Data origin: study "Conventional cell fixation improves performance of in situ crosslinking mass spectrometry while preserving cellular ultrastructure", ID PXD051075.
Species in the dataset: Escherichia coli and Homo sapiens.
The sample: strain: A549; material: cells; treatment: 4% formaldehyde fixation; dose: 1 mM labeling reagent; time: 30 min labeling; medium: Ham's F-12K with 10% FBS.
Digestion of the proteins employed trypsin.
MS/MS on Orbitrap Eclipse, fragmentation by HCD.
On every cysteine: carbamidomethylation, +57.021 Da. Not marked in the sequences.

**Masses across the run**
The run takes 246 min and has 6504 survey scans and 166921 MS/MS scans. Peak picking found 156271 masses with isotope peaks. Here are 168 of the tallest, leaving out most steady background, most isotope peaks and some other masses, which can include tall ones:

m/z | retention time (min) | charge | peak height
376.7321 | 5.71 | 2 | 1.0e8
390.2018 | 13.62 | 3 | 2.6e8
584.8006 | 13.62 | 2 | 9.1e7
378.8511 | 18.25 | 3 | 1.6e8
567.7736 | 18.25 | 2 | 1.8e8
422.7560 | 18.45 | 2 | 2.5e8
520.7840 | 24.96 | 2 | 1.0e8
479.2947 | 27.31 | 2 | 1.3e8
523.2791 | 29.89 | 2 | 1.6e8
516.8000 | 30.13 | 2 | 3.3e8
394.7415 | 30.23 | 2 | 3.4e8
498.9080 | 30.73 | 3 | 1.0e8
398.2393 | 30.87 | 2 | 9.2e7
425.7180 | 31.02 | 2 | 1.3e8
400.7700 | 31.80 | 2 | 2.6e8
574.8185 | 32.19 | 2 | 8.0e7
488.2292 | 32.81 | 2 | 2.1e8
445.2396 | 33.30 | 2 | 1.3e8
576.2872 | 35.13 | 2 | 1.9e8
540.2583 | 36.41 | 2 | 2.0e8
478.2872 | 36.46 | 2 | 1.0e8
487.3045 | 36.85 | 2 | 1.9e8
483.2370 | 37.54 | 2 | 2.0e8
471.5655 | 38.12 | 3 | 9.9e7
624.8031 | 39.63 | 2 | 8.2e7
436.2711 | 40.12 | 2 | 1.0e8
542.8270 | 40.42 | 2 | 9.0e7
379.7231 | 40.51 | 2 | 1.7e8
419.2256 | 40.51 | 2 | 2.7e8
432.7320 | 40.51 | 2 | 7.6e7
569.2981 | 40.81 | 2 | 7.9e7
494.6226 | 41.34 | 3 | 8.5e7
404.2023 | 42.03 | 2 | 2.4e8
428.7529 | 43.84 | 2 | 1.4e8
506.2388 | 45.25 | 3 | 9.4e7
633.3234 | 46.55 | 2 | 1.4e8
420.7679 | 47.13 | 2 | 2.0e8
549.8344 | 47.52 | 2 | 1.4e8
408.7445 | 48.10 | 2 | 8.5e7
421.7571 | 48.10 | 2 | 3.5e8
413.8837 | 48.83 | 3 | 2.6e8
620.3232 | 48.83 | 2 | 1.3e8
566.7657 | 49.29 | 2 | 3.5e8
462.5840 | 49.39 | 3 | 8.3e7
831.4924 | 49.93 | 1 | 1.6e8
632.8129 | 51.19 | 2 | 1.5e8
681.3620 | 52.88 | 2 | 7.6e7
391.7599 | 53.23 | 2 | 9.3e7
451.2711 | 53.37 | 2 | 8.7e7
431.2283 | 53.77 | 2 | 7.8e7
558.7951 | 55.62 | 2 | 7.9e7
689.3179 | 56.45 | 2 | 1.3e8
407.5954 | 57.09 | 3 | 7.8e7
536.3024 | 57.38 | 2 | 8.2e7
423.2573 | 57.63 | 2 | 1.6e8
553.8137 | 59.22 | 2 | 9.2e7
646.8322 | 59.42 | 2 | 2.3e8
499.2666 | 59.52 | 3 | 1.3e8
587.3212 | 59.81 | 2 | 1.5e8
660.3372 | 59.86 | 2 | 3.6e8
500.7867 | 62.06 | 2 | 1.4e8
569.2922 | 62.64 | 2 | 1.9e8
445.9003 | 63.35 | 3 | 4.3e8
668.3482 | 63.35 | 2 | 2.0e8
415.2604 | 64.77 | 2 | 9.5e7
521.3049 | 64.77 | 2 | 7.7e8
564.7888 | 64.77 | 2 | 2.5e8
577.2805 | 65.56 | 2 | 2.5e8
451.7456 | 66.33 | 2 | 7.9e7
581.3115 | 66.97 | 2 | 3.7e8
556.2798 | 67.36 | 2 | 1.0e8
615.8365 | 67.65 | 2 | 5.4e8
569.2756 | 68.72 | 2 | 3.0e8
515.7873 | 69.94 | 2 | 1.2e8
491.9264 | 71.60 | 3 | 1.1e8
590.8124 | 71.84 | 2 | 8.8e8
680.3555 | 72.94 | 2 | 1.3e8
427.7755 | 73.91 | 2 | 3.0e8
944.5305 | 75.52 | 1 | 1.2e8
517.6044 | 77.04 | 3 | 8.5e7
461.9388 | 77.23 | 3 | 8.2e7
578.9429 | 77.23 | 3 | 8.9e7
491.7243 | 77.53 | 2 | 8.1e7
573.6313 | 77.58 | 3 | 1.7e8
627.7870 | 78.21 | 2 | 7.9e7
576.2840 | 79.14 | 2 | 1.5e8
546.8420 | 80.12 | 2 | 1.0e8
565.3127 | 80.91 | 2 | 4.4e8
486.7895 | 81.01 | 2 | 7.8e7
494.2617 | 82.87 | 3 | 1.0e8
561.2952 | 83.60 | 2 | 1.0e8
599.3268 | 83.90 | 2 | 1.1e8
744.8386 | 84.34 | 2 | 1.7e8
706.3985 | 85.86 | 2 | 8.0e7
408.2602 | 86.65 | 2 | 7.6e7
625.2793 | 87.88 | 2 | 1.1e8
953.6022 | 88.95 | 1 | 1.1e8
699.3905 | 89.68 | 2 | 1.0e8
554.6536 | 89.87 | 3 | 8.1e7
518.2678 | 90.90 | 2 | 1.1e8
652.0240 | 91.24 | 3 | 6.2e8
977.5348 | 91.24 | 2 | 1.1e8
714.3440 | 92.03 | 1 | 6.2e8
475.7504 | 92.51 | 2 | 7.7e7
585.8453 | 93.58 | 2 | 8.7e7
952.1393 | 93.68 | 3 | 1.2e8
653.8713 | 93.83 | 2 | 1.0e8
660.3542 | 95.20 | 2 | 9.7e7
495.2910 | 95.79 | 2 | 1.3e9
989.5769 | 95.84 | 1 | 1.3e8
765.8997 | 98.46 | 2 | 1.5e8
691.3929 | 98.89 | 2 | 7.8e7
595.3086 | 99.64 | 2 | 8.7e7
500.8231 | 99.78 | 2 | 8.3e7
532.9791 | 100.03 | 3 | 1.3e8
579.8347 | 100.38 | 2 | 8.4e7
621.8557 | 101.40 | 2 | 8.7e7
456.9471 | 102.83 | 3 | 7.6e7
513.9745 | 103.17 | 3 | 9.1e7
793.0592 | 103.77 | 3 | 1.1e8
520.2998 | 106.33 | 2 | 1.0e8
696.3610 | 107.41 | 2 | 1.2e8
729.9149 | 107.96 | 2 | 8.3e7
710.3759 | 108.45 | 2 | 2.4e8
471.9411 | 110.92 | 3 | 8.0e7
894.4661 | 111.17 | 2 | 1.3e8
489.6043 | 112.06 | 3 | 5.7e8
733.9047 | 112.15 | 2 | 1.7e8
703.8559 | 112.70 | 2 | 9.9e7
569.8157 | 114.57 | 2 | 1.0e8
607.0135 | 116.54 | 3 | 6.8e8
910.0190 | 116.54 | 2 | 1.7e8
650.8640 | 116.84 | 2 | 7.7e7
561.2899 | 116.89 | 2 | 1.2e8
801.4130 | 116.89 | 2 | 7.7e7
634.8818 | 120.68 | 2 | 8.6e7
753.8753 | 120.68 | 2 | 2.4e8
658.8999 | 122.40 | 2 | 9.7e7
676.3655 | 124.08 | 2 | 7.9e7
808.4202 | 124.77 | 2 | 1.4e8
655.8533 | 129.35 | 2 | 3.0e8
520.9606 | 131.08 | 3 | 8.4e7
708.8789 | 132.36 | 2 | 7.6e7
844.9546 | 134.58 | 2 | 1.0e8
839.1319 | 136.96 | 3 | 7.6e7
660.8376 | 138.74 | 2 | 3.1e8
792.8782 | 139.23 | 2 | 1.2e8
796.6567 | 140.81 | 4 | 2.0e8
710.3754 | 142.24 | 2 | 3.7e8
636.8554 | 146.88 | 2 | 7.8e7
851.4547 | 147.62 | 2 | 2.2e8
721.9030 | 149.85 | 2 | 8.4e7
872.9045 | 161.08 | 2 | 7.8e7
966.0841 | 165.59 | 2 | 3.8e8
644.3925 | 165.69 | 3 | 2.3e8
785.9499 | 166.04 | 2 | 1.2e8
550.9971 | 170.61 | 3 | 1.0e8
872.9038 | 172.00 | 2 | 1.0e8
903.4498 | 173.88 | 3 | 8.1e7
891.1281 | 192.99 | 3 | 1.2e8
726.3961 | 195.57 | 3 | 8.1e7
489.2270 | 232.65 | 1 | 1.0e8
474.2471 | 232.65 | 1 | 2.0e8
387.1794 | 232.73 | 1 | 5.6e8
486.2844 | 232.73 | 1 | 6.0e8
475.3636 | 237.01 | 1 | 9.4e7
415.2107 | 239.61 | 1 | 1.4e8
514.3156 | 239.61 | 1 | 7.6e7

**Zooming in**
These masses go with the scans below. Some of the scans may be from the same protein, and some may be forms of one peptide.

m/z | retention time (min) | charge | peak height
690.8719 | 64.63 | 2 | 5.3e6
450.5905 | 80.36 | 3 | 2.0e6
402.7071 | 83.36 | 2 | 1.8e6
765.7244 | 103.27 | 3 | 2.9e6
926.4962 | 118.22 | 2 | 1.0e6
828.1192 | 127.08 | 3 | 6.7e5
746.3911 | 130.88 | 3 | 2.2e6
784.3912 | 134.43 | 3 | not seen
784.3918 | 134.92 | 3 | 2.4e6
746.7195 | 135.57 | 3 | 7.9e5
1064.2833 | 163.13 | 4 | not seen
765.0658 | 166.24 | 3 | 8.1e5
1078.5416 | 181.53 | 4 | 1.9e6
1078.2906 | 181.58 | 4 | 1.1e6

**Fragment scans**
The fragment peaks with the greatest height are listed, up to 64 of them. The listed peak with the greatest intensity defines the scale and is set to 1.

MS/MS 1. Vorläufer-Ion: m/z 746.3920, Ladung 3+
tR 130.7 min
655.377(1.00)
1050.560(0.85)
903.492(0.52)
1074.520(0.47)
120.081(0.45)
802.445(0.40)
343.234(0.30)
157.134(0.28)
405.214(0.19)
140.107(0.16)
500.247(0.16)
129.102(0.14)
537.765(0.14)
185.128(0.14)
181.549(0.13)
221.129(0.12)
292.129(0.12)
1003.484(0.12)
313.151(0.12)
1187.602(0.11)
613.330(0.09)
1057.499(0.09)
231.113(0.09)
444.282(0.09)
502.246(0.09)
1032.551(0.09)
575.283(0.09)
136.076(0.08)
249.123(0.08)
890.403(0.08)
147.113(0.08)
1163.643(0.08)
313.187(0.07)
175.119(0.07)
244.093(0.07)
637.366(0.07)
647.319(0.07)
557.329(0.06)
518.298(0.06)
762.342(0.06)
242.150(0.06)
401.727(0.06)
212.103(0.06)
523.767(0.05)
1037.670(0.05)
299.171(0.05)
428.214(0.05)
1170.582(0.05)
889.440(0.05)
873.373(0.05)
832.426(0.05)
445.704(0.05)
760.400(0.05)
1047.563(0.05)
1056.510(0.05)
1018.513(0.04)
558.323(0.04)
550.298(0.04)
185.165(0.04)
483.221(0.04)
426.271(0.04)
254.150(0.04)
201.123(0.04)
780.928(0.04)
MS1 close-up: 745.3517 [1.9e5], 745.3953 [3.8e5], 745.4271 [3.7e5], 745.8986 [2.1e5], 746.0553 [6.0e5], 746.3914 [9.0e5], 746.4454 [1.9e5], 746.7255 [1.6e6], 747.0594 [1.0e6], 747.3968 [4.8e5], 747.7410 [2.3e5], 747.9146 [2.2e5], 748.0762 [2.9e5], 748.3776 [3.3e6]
Peak identities:
| m/z | ion |
|---|---|
| 147.113 | y1 +K |
| 343.234 | y3 +PV |
| 444.282 | y4 +T |
| 558.323 | y5 +N |
| 655.377 | y6 +P |
| 802.445 | y7 +F |
| 401.727 | y7++ |
| 903.492 | y8 +T |
| 1050.560 | y9 +F |
| 1163.643 | y10 +I |
| 185.128 | b2 +AL |
| 313.187 | b3 +Q |
| 428.214 | b4 +D |
| 575.283 | b5 +F |
| 832.426 | b7 +KE |
| 889.440 | b8 +G |
| 1003.484 | b9 +N |
| 502.246 | b9++ |
| 1074.520 | b10 +A |
| 537.765 | b10++ |
| 1187.602 | b11 +I |
| 129.102 | y1-H2O |
| 426.271 | y4-H2O |
| 637.366 | y6-H2O |
| 1032.551 | y9-H2O |
| 1018.513 | y18-NH3++ |
| 1056.510 | b10-H2O |
| 1057.499 | b10-NH3 |
| 1170.582 | b11-NH3 |
| 157.134 | a2 |
| 212.103 | internal-PN |
| 221.129 | internal-FT-CO |
| 231.113 | internal-FT-H2O |
| 242.150 | internal-LQ |
| 244.093 | internal-QD |
| 249.123 | internal-FT |
| 299.171 | internal-NAI |
| 313.151 | internal-PNT |
| 405.214 | internal-FKE |
| 120.081 | immonium F |
Putative peptide: ALQDFKEGNAIFTFPNTPVK
Chance of being right: 99%
Other candidates: none found
Source protein: Sulfide:quinone oxidoreductase, mitochondrial (SQOR, Q9Y6N5)

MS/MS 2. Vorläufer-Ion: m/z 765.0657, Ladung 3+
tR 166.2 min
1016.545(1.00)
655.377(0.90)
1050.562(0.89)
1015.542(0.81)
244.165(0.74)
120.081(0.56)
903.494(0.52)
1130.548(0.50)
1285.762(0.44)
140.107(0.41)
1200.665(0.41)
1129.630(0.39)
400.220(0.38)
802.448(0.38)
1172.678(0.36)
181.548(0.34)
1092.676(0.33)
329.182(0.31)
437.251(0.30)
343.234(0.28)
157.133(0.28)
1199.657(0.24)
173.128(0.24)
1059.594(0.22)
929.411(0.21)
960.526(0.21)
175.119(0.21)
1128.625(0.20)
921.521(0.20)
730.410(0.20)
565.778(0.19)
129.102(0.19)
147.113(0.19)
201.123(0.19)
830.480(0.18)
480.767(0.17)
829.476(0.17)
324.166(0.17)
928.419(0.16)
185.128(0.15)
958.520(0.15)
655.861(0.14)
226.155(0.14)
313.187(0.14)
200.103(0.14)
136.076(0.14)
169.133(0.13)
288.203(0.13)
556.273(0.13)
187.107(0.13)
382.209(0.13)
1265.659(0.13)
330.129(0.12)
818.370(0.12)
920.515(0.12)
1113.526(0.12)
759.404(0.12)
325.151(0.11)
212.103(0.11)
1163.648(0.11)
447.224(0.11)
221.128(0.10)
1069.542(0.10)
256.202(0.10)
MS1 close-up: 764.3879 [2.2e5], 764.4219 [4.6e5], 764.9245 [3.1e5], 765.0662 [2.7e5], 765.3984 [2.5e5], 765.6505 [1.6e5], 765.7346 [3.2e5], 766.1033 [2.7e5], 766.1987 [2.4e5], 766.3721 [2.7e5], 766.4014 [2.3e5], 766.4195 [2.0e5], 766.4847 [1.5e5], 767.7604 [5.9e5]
Compared with scan 1, this peptide measures about 56.02 Da heavier. The peaks in common include that scan's b3, y1, y3, y6, y7, y8, y9 and y10. Shifted by that mass, divided by the ion's charge: scan 1's b10 to 1130.548, b10++ to 565.778.
Peak identities:
| m/z | ion |
|---|---|
| 147.113 | y1 +K |
| 343.234 | y3 +PV |
| 655.377 | y6 +PNT |
| 802.448 | y7 +F |
| 903.494 | y8 +T |
| 1050.562 | y9 +F |
| 1163.648 | y10 +I |
| 185.128 | b2 +AL |
| 313.187 | b3 +Q |
| 759.404 | b6 +DFK[Propionyl] |
| 1130.548 | b10 |
| 565.778 | b10++ |
| 129.102 | y1-H2O |
| 1113.526 | b10-NH3 |
| 157.133 | a2 |
| 447.224 | internal-DFK[Propionyl] |
| 120.081 | immonium F |
Putative peptide: ALQDFK[Propionyl]EGNAIFTFPNTPVK
Chance of being right: 80%
Other candidates: ALQDFK[Propionyl]EGNAIFTFPNTVPK (5%)
These differ by one swap of neighbours.
Source protein: Sulfide:quinone oxidoreductase, mitochondrial (SQOR, Q9Y6N5), if the peptide is right

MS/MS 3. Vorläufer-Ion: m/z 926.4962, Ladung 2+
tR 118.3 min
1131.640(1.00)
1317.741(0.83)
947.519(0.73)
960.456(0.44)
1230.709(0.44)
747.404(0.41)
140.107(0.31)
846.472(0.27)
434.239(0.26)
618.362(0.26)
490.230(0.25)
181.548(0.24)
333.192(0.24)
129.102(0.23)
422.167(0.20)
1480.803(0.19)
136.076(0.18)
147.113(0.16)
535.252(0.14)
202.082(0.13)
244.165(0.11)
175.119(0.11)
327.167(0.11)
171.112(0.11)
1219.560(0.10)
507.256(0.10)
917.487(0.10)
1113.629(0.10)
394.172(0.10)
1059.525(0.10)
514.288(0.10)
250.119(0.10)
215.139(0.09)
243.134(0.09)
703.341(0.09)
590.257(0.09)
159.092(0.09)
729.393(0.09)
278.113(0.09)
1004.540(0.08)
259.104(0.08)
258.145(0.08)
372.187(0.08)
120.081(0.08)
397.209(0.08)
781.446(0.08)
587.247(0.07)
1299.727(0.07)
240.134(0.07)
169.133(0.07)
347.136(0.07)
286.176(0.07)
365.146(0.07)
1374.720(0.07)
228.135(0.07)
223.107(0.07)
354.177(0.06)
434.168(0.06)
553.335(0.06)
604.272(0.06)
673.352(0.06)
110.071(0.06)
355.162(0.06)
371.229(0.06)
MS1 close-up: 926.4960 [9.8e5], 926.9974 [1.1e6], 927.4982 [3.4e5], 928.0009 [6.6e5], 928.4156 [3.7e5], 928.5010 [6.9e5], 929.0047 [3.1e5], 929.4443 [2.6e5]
Peak identities:
| m/z | ion |
|---|---|
| 147.113 | y1 +K |
| 333.192 | y2 +W |
| 434.239 | y3 +T |
| 618.362 | y4 +K[Propionyl] |
| 747.404 | y5 +E |
| 846.472 | y6 +V |
| 947.519 | y7 +T |
| 1131.640 | y8 +K[Propionyl] |
| 1230.709 | y9 +V |
| 1317.741 | y10 +S |
| 1480.803 | y11 +Y |
| 171.112 | b2 +IG |
| 258.145 | b3 +S |
| 372.187 | b4 +N |
| 535.252 | b5 +Y |
| 129.102 | y1-H2O |
| 729.393 | y5-H2O |
| 1113.629 | y8-H2O |
| 1299.727 | y10-H2O |
| 240.134 | b3-H2O |
| 354.177 | b4-H2O |
| 355.162 | b4-NH3 |
| 604.272 | b6-H2O |
| 703.341 | b7-H2O |
| 507.256 | a5 |
| 917.487 | parent-H2O++ |
| 202.082 | internal-SN |
| 250.119 | internal-NY-CO |
| 259.104 | internal-GSN |
| 278.113 | internal-NY |
| 286.176 | internal-K[Propionyl]T |
| 347.136 | internal-SNY-H2O |
| 365.146 | internal-SNY |
| 371.229 | internal-SVK[Propionyl] |
| 422.167 | internal-GSNY |
| 514.288 | internal-K[Propionyl]TVE |
| 136.076 | immonium Y |
| 159.092 | immonium W |
Putative peptide: IGSNYSVK[Propionyl]TVEK[Propionyl]TWK
Chance of being right: 90%
Other candidates: none found
Source protein: Sulfide:quinone oxidoreductase, mitochondrial (SQOR, Q9Y6N5)

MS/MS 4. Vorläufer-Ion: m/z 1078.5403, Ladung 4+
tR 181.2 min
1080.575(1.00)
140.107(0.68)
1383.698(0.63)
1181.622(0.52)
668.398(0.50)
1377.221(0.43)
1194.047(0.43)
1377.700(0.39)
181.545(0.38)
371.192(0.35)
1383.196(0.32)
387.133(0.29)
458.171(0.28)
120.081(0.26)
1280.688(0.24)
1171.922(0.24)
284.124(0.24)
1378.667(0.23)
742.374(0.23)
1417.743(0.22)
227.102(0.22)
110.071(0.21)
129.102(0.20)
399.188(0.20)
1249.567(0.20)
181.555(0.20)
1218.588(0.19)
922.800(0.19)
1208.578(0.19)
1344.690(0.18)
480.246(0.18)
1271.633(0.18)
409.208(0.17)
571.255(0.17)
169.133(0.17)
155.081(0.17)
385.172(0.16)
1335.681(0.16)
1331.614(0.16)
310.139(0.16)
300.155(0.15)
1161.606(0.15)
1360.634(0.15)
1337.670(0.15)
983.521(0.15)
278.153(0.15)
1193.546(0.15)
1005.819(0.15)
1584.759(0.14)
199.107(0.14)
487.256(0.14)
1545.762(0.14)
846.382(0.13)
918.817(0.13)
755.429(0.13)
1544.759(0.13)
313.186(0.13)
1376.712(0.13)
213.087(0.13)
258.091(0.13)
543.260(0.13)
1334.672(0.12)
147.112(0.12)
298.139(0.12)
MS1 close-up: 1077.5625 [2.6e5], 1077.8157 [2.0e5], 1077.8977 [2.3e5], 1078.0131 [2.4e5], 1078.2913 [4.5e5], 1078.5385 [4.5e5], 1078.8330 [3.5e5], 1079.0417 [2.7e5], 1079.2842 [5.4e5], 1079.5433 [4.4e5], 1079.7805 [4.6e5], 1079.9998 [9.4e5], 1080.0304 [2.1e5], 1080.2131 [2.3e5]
Peak identities:
| m/z | ion |
|---|---|
| 147.112 | y1 +K |
| 668.398 | y6 |
| 755.429 | y7 +S |
| 983.521 | y9 +PM |
| 1080.575 | y10 +P |
| 1181.622 | y11 +T |
| 1280.688 | y12 +V |
| 1417.743 | y13 +H |
| 1334.672 | y24++ |
| 1383.196 | y25++ +P |
| 742.374 | b7 |
| 1360.634 | b12 |
| 1544.759 | b13 +K[Propionyl] |
| 129.102 | y1-H2O |
| 298.139 | b3-NH3 |
| 284.124 | internal-PGE |
| 300.155 | internal-EAV |
| 310.139 | internal-PPD |
| 385.172 | internal-PGET |
| 409.208 | internal-PPDV |
| 110.071 | immonium H |
| 120.081 | immonium F |
| 1383.698 | y25++ 13C |
| 1545.762 | b13 13C |
Putative peptide: ADKQEAVFENLDK[Propionyl]PGETQVISYEMLHVTPPMSPPDVLK at M+2
Chance of being right: 25%
Other candidates: ADK[Propionyl]QEAVFENLDKPGETQVISYEMLHVTPPMSPPDVLK at M+2 (10%)
Too few site-determining ions to place the modification firmly.
Source protein: Sulfide:quinone oxidoreductase, mitochondrial (SQOR, Q9Y6N5), if the peptide is right

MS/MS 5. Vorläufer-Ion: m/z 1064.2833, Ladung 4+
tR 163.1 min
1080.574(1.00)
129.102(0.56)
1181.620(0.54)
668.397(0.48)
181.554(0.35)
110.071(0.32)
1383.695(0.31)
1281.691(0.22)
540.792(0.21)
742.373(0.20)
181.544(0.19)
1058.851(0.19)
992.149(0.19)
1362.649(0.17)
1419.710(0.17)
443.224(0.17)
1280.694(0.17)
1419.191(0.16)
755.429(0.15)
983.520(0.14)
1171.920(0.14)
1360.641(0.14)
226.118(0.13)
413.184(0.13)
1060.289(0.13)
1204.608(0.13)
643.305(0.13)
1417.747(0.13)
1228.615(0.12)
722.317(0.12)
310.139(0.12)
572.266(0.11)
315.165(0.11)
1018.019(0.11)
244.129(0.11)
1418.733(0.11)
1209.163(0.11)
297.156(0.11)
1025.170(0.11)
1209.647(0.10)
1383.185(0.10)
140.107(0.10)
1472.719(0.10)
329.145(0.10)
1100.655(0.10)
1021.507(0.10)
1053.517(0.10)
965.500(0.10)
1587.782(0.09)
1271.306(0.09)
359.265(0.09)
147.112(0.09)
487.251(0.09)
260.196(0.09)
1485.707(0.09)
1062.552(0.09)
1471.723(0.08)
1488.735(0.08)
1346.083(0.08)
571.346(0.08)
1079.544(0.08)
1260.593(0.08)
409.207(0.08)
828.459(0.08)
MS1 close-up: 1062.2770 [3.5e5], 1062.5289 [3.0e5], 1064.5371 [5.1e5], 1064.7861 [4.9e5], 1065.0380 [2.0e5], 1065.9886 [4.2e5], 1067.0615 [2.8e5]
Peak identities:
| m/z | ion |
|---|---|
| 147.112 | y1 +K |
| 260.196 | y2 +L |
| 359.265 | y3 +V |
| 571.346 | y5 +PD |
| 668.397 | y6 +P |
| 755.429 | y7 +S |
| 983.520 | y9 +PM |
| 1080.574 | y10 +P |
| 540.792 | y10++ |
| 1181.620 | y11 +T |
| 1280.694 | y12 +V |
| 1417.747 | y13 +H |
| 1383.185 | y25++ |
| 315.165 | b3 +ADK |
| 443.224 | b4 +Q |
| 572.266 | b5 +E |
| 643.305 | b6 +A |
| 742.373 | b7 +V |
| 1360.641 | b12 |
| 1488.735 | b13 +K |
| 129.102 | y1-H2O |
| 297.156 | b3-H2O |
| 244.129 | internal-DK |
| 310.139 | internal-PPD |
| 329.145 | internal-QEA |
| 409.207 | internal-PPDV |
| 413.184 | internal-PPMS |
| 110.071 | immonium H |
| 1281.691 | y12 13C |
| 1383.695 | y25++ 13C |
Putative peptide: ADKQEAVFENLDKPGETQVISYEMLHVTPPMSPPDVLK at M+1
Chance of being right: 65%
Other candidates: ADKQEAVFENLDKPGETQ[Deamidated]VISYEMLHVTPPMSPPDVLK (10%)
Either deamidation, or the instrument picked a heavier isotope.
Source protein: Sulfide:quinone oxidoreductase, mitochondrial (SQOR, Q9Y6N5), if the peptide is right

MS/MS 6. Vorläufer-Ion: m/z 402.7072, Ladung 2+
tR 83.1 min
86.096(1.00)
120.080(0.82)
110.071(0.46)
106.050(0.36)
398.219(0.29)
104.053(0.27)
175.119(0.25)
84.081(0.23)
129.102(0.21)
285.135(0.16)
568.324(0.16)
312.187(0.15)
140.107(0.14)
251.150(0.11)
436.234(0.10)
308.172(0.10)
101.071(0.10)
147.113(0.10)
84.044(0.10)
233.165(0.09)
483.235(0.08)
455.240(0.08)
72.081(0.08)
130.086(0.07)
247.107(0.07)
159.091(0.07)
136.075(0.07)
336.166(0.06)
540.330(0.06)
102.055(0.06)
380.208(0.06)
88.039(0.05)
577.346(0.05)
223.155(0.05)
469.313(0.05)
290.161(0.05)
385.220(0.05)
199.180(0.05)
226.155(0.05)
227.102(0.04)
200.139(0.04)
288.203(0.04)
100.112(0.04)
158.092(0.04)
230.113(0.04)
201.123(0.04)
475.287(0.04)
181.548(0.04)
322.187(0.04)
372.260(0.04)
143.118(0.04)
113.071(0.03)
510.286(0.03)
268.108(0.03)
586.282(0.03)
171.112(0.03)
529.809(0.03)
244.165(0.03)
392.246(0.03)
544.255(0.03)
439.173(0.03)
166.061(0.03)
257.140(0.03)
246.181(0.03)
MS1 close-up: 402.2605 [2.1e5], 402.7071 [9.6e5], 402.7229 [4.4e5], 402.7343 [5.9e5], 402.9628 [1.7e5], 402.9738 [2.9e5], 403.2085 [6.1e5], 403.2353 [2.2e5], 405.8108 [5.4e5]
Peak identities:
| m/z | ion |
|---|---|
| 106.050 | y1 +S |
| 544.255 | y5 |
| 398.219 | b3 +LFH |
| 568.324 | b5 +LG |
| 88.039 | y1-H2O |
| 380.208 | b3-H2O |
| 233.165 | a2 |
| 540.330 | a5 |
| 143.118 | internal-LG-CO |
| 171.112 | internal-LG |
| 223.155 | internal-HL-CO |
| 251.150 | internal-HL |
| 257.140 | internal-FH-CO |
| 285.135 | internal-FH |
| 308.172 | internal-HLG |
| 455.240 | internal-FHLG |
| 86.096 | immonium L/I |
| 104.053 | immonium M |
| 110.071 | immonium H |
| 120.080 | immonium F |
Putative peptide: LFHLGMS
Chance of being right: 95%
Other candidates: none found
Source protein: Sulfide:quinone oxidoreductase, mitochondrial (SQOR, Q9Y6N5)

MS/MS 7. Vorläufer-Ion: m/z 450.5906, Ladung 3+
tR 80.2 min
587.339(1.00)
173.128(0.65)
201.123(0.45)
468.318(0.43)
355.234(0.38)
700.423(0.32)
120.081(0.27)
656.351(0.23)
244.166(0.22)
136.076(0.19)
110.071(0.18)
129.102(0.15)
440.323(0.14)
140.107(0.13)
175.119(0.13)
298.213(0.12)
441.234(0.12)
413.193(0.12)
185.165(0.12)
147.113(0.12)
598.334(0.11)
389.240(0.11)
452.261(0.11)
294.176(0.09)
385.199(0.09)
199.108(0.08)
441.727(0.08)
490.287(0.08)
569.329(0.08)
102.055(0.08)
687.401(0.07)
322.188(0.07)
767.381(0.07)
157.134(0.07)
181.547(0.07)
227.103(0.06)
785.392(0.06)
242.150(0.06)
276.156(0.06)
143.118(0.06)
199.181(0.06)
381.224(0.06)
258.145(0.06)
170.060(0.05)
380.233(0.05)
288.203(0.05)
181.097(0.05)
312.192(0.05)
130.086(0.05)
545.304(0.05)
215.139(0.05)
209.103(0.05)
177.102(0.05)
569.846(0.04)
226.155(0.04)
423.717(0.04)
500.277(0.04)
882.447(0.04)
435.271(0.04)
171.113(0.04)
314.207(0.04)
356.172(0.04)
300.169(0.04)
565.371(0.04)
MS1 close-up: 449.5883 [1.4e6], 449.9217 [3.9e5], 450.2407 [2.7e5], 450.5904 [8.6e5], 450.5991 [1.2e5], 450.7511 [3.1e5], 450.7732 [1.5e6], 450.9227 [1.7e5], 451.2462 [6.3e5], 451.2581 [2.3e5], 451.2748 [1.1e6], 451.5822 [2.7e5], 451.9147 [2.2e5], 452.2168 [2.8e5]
Peak identities:
| m/z | ion |
|---|---|
| 147.113 | y1 +K |
| 244.166 | y2 +P |
| 381.224 | y3 +H |
| 452.261 | y4 +A |
| 300.169 | y5++ +F |
| 656.351 | y6 +G |
| 785.392 | y7 +E |
| 882.447 | y8 +P |
| 441.727 | y8++ |
| 298.213 | b2 +IK[Propionyl] |
| 355.234 | b3 +G |
| 468.318 | b4 +L |
| 565.371 | b5 +P |
| 129.102 | y1-H2O |
| 130.086 | y1-NH3 |
| 226.155 | y2-H2O |
| 767.381 | y7-H2O |
| 440.323 | a4 |
| 356.172 | internal-FAH |
| 413.193 | internal-GFAH |
| 102.055 | immonium E |
| 110.071 | immonium H |
| 120.081 | immonium F |
Putative peptide: IK[Propionyl]GLPEGFAHPK
Chance of being right: 80%
Other candidates: none found
Source protein: Sulfide:quinone oxidoreductase, mitochondrial (SQOR, Q9Y6N5), if the peptide is right

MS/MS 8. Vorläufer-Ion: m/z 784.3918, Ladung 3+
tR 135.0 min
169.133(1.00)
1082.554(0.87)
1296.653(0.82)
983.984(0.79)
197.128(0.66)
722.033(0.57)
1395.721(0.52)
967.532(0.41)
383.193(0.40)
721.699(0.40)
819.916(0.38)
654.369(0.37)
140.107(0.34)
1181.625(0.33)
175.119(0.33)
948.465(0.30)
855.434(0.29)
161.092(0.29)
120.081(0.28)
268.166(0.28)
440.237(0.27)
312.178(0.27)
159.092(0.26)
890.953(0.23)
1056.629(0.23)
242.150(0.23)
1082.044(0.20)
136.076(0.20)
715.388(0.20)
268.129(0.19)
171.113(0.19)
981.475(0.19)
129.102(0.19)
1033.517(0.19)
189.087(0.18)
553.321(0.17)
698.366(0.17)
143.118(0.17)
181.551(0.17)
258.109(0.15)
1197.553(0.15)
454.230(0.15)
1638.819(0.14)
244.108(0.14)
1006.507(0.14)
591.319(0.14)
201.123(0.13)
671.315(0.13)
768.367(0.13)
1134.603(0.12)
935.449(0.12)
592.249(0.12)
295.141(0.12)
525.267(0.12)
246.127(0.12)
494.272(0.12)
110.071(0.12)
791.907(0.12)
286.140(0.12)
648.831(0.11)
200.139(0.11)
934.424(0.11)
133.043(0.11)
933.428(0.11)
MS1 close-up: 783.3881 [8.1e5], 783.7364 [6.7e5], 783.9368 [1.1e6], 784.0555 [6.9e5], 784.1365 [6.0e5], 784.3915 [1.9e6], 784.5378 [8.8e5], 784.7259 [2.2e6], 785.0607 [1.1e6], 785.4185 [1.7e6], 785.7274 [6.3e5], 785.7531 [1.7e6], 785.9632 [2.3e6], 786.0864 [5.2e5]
Peak identities:
| m/z | ion |
|---|---|
| 175.119 | y1 +R |
| 312.178 | y2 +H |
| 440.237 | y3 +Q |
| 553.321 | y4 +L |
| 654.369 | y5 +T |
| 967.532 | y7 +K[Propionyl]E |
| 1082.554 | y8 +D |
| 1181.625 | y9 +V |
| 591.319 | y9++ |
| 1296.653 | y10 +D |
| 648.831 | y10++ |
| 1395.721 | y11 +V |
| 698.366 | y11++ |
| 1638.819 | y13 +GW |
| 819.916 | y13++ |
| 855.434 | y14++ +A |
| 890.953 | y15++ +A |
| 948.465 | y16++ +D |
| 983.984 | y17++ +A |
| 1033.517 | y18++ +V |
| 1082.044 | y19++ +P |
| 721.699 | y19+++ |
| 189.087 | b2 +TS |
| 286.140 | b3 +P |
| 268.129 | b3-H2O |
| 161.092 | a2 |
| 143.118 | internal-VA-CO |
| 169.133 | internal-PV-CO |
| 171.113 | internal-VA |
| 197.128 | internal-PV |
| 242.150 | internal-LQ |
| 244.108 | internal-GW |
| 258.109 | internal-ADA |
| 268.166 | internal-PVA |
| 383.193 | internal-PVAD |
| 454.230 | internal-PVADA |
| 525.267 | internal-PVADAA |
| 110.071 | immonium H |
| 159.092 | immonium W |
| 722.033 | y19+++ 13C |
Putative peptide: TSPVADAAGWVDVDK[Propionyl]ETLQHR
Chance of being right: 90%
Other candidates: none found
Source protein: Sulfide:quinone oxidoreductase, mitochondrial (SQOR, Q9Y6N5)

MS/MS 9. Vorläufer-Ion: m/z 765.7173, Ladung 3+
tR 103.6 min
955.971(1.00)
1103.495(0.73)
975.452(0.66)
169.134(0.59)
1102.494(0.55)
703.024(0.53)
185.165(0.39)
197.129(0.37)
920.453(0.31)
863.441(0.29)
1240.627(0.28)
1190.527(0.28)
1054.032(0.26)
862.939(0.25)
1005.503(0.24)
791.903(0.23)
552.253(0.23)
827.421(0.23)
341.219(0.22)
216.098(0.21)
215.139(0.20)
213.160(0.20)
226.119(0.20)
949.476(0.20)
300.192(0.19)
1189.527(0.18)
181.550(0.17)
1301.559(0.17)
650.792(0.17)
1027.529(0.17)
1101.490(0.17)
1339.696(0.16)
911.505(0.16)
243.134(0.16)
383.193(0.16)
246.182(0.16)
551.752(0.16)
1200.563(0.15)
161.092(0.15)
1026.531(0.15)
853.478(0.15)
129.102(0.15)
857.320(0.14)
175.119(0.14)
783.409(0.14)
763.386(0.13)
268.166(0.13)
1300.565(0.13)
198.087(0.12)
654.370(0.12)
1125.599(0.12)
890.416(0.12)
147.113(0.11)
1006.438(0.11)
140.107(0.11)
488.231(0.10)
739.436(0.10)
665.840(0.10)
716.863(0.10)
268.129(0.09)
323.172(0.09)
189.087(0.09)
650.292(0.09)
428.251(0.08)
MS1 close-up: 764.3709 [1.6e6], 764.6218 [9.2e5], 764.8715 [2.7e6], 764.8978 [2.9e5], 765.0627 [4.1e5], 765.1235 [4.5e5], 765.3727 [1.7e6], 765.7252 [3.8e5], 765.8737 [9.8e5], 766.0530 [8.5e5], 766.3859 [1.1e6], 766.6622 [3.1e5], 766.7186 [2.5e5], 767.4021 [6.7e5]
Relative to scan 8, this peptide measures about 56.02 Da lighter. Recurring here: scan 8's b2, y1 and y5. Shifted by that mass: scan 8's y7 to 911.505, y8 to 1026.531, y9 to 1125.599, y10 to 1240.627, y11 to 1339.696.
Peak identities:
| m/z | ion |
|---|---|
| 175.119 | y1 +R |
| 654.370 | y5 |
| 783.409 | y6 +E |
| 911.505 | y7 +K |
| 1026.531 | y8 +D |
| 1125.599 | y9 +V |
| 1240.627 | y10 +D |
| 1339.696 | y11 +V |
| 763.386 | y12++ +W |
| 791.903 | y13++ +G |
| 827.421 | y14++ +A |
| 862.939 | y15++ +A |
| 920.453 | y16++ +D |
| 955.971 | y17++ +A |
| 1005.503 | y18++ +V |
| 1054.032 | y19++ +P |
| 703.024 | y19+++ |
| 189.087 | b2 +TS |
| 268.129 | b3-H2O |
| 161.092 | a2 |
| 268.166 | internal-PVA |
| 383.193 | internal-PVAD |
| 863.441 | y15++ 13C |
| 1027.529 | y8 13C |
Putative peptide: TSPVADAAGWVDVDKETLQHR
Chance of being right: 99%
Other candidates: none found
Source protein: Sulfide:quinone oxidoreductase, mitochondrial (SQOR, Q9Y6N5)

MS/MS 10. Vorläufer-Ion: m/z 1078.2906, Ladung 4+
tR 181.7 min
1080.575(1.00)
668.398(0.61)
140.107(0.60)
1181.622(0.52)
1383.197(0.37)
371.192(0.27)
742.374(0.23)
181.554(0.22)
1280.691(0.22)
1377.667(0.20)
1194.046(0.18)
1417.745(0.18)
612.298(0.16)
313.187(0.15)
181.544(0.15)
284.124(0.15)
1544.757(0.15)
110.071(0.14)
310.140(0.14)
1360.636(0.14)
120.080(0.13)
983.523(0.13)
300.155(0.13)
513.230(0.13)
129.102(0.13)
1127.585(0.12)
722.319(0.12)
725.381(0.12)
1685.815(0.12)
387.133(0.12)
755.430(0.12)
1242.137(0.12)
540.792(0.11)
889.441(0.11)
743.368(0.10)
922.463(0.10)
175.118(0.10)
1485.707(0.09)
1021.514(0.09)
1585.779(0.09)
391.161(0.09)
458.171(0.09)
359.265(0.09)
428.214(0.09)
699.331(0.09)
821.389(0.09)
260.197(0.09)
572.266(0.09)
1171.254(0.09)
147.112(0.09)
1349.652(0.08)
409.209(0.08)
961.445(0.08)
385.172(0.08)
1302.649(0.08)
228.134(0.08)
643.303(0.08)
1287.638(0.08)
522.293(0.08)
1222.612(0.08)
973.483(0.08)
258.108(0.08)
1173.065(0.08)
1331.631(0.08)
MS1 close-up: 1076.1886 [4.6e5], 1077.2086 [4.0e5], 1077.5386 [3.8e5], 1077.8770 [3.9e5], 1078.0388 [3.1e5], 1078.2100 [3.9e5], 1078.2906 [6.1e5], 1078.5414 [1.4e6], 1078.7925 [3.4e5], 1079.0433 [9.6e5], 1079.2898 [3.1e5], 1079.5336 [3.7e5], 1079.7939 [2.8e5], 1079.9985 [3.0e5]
Peak identities:
| m/z | ion |
|---|---|
| 147.112 | y1 +K |
| 260.197 | y2 +L |
| 359.265 | y3 +V |
| 668.398 | y6 +PPD |
| 755.430 | y7 +S |
| 983.523 | y9 +PM |
| 1080.575 | y10 +P |
| 540.792 | y10++ |
| 1181.622 | y11 +T |
| 1280.691 | y12 +V |
| 1417.745 | y13 +H |
| 1383.197 | y25++ |
| 922.463 | y25+++ |
| 572.266 | b5 |
| 643.303 | b6 +A |
| 742.374 | b7 +V |
| 889.441 | b8 +F |
| 1360.636 | b12 |
| 1544.757 | b13 +K[Propionyl] |
| 129.102 | y1-H2O |
| 228.134 | internal-NL |
| 258.108 | internal-QE |
| 284.124 | internal-PGE |
| 300.155 | internal-DK[Propionyl] |
| 310.140 | internal-PPD |
| 385.172 | internal-PGET |
| 391.161 | internal-FEN |
| 409.209 | internal-PPDV |
| 428.214 | internal-QEAV |
| 513.230 | internal-PGETQ |
| 522.293 | internal-PPDVL |
| 612.298 | internal-PGETQV |
| 110.071 | immonium H |
| 120.080 | immonium F |
Putative peptide: ADKQEAVFENLDK[Propionyl]PGETQVISYEMLHVTPPMSPPDVLK at M+1
Chance of being right: 40%
Other candidates: none found
Source protein: Sulfide:quinone oxidoreductase, mitochondrial (SQOR, Q9Y6N5), if the peptide is right

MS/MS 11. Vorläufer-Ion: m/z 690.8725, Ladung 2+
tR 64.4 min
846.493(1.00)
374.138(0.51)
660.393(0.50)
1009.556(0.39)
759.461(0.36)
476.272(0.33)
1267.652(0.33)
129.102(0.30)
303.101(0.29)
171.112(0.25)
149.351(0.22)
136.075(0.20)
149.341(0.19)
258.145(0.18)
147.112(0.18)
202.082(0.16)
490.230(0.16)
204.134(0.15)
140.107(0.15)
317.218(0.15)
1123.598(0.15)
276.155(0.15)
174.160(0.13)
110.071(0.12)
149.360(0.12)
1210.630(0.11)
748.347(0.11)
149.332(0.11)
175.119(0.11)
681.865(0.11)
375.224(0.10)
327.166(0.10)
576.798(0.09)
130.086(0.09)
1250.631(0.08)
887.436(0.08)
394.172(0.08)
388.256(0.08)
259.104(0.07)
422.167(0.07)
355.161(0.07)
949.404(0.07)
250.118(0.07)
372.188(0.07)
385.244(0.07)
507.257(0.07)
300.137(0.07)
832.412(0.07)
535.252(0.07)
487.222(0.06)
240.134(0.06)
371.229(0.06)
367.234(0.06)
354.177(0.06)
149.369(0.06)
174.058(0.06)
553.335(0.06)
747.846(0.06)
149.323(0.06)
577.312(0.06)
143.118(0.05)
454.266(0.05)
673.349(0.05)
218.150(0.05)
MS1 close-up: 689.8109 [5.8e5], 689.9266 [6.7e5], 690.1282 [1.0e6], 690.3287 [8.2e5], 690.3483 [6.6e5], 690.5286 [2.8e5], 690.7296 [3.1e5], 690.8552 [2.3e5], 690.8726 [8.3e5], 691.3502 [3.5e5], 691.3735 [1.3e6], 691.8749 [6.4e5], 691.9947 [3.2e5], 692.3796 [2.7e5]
Against scan 3, this peptide measures about 471.25 Da lighter. Shared peaks include that scan's b2, b3, b4, b5 and y1. Moved by the same mass: that scan's y5 to 276.155 (y2 here), y6 to 375.224 (y3 here), y7 to 476.272 (y4 here), y8 to 660.393 (y5 here), y9 to 759.461 (y6 here).
Peak identities:
| m/z | ion |
|---|---|
| 147.112 | y1 +K |
| 276.155 | y2 +E |
| 375.224 | y3 +V |
| 476.272 | y4 +T |
| 660.393 | y5 +K[Propionyl] |
| 759.461 | y6 +V |
| 846.493 | y7 +S |
| 1009.556 | y8 +Y |
| 1123.598 | y9 +N |
| 1210.630 | y10 +S |
| 1267.652 | y11 +G |
| 171.112 | b2 +IG |
| 258.145 | b3 +S |
| 372.188 | b4 +N |
| 535.252 | b5 +Y |
| 129.102 | y1-H2O |
| 130.086 | y1-NH3 |
| 371.229 | y6-H2O++ |
| 1250.631 | y11-NH3 |
| 240.134 | b3-H2O |
| 354.177 | b4-H2O |
| 355.161 | b4-NH3 |
| 143.118 | a2 |
| 507.257 | a5 |
| 681.865 | parent-H2O++ |
| 202.082 | internal-SN |
| 259.104 | internal-GSN |
| 367.234 | internal-VK[Propionyl]T-H2O |
| 385.244 | internal-VK[Propionyl]T |
| 422.167 | internal-GSNY |
| 136.075 | immonium Y |
Putative peptide: IGSNYSVK[Propionyl]TVEK
Chance of being right: 90%
Other candidates: none found
Source protein: Sulfide:quinone oxidoreductase, mitochondrial (SQOR, Q9Y6N5)

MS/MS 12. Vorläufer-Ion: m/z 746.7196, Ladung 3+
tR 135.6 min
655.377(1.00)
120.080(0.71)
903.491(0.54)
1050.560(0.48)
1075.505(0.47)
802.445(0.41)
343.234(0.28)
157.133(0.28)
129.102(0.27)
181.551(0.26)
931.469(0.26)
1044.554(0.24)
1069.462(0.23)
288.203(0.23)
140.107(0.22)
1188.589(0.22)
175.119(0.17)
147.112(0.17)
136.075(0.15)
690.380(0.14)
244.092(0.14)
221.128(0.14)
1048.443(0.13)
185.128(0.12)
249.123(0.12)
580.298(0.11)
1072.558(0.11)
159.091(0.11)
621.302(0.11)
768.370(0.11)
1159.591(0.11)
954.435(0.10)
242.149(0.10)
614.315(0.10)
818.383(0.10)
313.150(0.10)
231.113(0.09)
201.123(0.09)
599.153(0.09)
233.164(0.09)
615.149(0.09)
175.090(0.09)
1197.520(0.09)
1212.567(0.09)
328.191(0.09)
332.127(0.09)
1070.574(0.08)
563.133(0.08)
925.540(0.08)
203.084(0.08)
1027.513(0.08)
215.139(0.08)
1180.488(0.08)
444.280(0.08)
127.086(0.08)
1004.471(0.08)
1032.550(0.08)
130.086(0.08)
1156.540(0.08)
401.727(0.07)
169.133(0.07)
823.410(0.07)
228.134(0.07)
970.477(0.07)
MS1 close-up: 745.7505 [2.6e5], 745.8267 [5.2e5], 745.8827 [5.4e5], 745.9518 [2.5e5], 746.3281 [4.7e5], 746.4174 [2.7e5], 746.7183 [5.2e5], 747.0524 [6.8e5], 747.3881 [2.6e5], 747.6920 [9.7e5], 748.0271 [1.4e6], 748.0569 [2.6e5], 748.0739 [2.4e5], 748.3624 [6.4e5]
Against scan 1, the neutral mass is about 0.98 Da heavier. Shared peaks include scan 1's y1, y3, y4, y6, y7, y7++, y8 and y9. Moved by the same mass: that scan's b9 to 1004.471, b10 to 1075.505, b11 to 1188.589.
Peak identities:
| m/z | ion |
|---|---|
| 147.112 | y1 +K |
| 343.234 | y3 +PV |
| 444.280 | y4 +T |
| 655.377 | y6 +PN |
| 328.191 | y6++ |
| 802.445 | y7 +F |
| 401.727 | y7++ |
| 903.491 | y8 +T |
| 1050.560 | y9 +F |
| 1027.513 | y18++ |
| 185.128 | b2 +AL |
| 1004.471 | b9 |
| 1075.505 | b10 +A |
| 1188.589 | b11 +I |
| 129.102 | y1-H2O |
| 130.086 | y1-NH3 |
| 1032.550 | y9-H2O |
| 157.133 | a2 |
| 221.128 | internal-FT-CO |
| 231.113 | internal-FT-H2O |
| 242.149 | internal-LQ |
| 244.092 | internal-QD |
| 249.123 | internal-FT |
| 313.150 | internal-PNT |
| 120.080 | immonium F |
Putative peptide: ALQDFKEGN[Deamidated]AIFTFPNTPVK
Chance of being right: 85%
Other candidates: ALQ[Deamidated]DFKEGNAIFTFPNTPVK (5%)
Too few site-determining ions to place the modification firmly.
Source protein: Sulfide:quinone oxidoreductase, mitochondrial (SQOR, Q9Y6N5)

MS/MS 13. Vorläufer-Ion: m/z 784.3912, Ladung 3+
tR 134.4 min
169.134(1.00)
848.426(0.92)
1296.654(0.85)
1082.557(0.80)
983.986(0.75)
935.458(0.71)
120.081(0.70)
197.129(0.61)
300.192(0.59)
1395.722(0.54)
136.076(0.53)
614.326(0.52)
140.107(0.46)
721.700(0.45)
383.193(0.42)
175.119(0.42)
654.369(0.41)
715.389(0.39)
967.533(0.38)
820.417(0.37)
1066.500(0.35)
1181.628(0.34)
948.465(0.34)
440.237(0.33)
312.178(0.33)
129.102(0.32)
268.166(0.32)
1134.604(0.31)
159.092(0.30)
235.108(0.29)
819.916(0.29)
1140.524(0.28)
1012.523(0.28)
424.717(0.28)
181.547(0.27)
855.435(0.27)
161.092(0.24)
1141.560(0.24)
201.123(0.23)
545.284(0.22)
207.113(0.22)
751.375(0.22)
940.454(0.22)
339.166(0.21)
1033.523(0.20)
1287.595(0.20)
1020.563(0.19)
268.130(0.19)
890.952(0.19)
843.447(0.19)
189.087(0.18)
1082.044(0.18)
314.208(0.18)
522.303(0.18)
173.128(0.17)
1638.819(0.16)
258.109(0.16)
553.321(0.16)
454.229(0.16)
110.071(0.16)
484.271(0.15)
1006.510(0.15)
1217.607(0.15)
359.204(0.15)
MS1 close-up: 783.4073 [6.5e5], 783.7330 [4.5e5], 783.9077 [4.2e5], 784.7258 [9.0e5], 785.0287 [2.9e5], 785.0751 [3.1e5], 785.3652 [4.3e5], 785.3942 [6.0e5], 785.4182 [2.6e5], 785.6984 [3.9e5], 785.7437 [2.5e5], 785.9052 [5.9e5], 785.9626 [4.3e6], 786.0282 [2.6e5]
The same precursor as scan 8. Recurring here: that scan's y13++, y14++, y15++, y16++, y17++, y18++, y19++ and y19+++.
Peak identities:
| m/z | ion |
|---|---|
| 175.119 | y1 +R |
| 312.178 | y2 +H |
| 440.237 | y3 +Q |
| 553.321 | y4 +L |
| 654.369 | y5 +T |
| 967.533 | y7 +K[Propionyl]E |
| 484.271 | y7++ |
| 1082.557 | y8 +D |
| 1181.628 | y9 +V |
| 1296.654 | y10 +D |
| 1395.722 | y11 +V |
| 1638.819 | y13 +GW |
| 819.916 | y13++ |
| 855.435 | y14++ +A |
| 890.952 | y15++ +A |
| 948.465 | y16++ +D |
| 983.986 | y17++ +A |
| 1033.523 | y18++ +V |
| 1082.044 | y19++ +P |
| 721.700 | y19+++ |
| 189.087 | b2 +TS |
| 268.130 | b3-H2O |
| 161.092 | a2 |
| 258.109 | internal-ADA |
| 268.166 | internal-PVA |
| 383.193 | internal-PVAD |
| 454.229 | internal-PVADA |
| 110.071 | immonium H |
| 159.092 | immonium W |
| 820.417 | y13++ 13C |
Putative peptide: TSPVADAAGWVDVDK[Propionyl]ETLQHR
Chance of being right: 90%
Other candidates: none found
Source protein: Sulfide:quinone oxidoreductase, mitochondrial (SQOR, Q9Y6N5)

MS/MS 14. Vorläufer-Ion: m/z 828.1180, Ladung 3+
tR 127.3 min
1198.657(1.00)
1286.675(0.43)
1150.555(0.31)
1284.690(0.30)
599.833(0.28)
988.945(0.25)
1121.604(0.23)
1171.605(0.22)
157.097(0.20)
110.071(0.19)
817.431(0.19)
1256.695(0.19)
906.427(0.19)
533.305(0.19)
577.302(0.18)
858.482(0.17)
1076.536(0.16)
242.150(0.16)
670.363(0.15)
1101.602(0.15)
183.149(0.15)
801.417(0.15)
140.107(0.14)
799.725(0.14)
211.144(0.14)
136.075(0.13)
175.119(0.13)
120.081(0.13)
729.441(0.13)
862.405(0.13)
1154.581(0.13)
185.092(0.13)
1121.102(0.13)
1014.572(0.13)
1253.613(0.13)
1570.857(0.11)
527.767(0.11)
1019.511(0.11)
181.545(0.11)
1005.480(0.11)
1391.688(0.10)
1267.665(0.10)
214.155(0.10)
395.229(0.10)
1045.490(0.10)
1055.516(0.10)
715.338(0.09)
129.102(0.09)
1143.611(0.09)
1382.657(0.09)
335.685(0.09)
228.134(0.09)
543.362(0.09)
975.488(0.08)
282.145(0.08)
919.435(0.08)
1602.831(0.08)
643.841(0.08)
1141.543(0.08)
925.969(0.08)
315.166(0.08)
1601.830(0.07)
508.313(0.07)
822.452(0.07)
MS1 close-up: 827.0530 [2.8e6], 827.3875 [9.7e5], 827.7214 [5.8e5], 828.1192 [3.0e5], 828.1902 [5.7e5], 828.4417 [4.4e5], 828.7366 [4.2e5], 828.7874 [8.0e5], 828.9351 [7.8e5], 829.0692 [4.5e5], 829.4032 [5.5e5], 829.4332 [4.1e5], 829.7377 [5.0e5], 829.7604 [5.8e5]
Peak identities:
| m/z | ion |
|---|---|
| 175.119 | y1 +R |
| 543.362 | y4 +IK[Propionyl]A |
| 729.441 | y5 +W |
| 858.482 | y6 +E |
| 1014.572 | y8 +GV |
| 1101.602 | y9 +S |
| 1198.657 | y10 +P |
| 599.833 | y10++ |
| 1121.102 | y21++ |
| 242.150 | b2 +QL |
| 1171.605 | b12 |
| 1284.690 | b13 +I |
| 1055.516 | b11-NH3 |
| 527.767 | b11-H2O++ |
| 1154.581 | b12-NH3 |
| 577.302 | b12-H2O++ |
| 1267.665 | b13-NH3 |
| 214.155 | a2 |
| 1143.611 | a12 |
| 1256.695 | a13 |
| 1121.604 | y21++ 13C |
Putative peptide: QLSSSGRPTASVIPSGVEWIK[Propionyl]AR
Chance of being right: 40%
Other candidates: none found
Source protein: Sulfide:quinone oxidoreductase, mitochondrial (SQOR, Q9Y6N5), if the peptide is right

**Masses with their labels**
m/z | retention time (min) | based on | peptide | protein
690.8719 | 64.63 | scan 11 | IGSNYSVK[Propionyl]TVEK | SQOR
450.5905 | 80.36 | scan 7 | IK[Propionyl]GLPEGFAHPK (uncertain) | SQOR, if the peptide is right
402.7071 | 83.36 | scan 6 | LFHLGMS | SQOR
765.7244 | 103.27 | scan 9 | TSPVADAAGWVDVDKETLQHR | SQOR
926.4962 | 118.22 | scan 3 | IGSNYSVK[Propionyl]TVEK[Propionyl]TWK | SQOR
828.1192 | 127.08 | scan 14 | QLSSSGRPTASVIPSGVEWIK[Propionyl]AR (only a guess) | SQOR, if the peptide is right
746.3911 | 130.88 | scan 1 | ALQDFKEGNAIFTFPNTPVK | SQOR
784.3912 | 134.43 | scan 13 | TSPVADAAGWVDVDK[Propionyl]ETLQHR | SQOR
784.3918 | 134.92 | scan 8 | TSPVADAAGWVDVDK[Propionyl]ETLQHR | SQOR
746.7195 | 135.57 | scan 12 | ALQDFKEGN[Deamidated]AIFTFPNTPVK (site uncertain) | SQOR
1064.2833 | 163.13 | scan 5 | ADKQEAVFENLDKPGETQVISYEMLHVTPPMSPPDVLK at M+1 (uncertain) | SQOR, if the peptide is right
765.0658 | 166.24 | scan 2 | ALQDFK[Propionyl]EGNAIFTFPNTPVK (uncertain) | SQOR, if the peptide is right
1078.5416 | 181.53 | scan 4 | ADKQEAVFENLDK[Propionyl]PGETQVISYEMLHVTPPMSPPDVLK at M+2 (only a guess) | SQOR, if the peptide is right
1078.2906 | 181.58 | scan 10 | ADKQEAVFENLDK[Propionyl]PGETQVISYEMLHVTPPMSPPDVLK at M+1 (only a guess) | SQOR, if the peptide is right

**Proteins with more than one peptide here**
- Scans 1, 3, 6, 8, 9, 11, 12 and 13: 5 peptides of Sulfide:quinone oxidoreductase, mitochondrial (SQOR, Q9Y6N5). These scans cover residues 166-200, 306-326 and 444-450 of its 450 residues. Scans 2, 4, 5, 7, 10 and 14 may belong here too.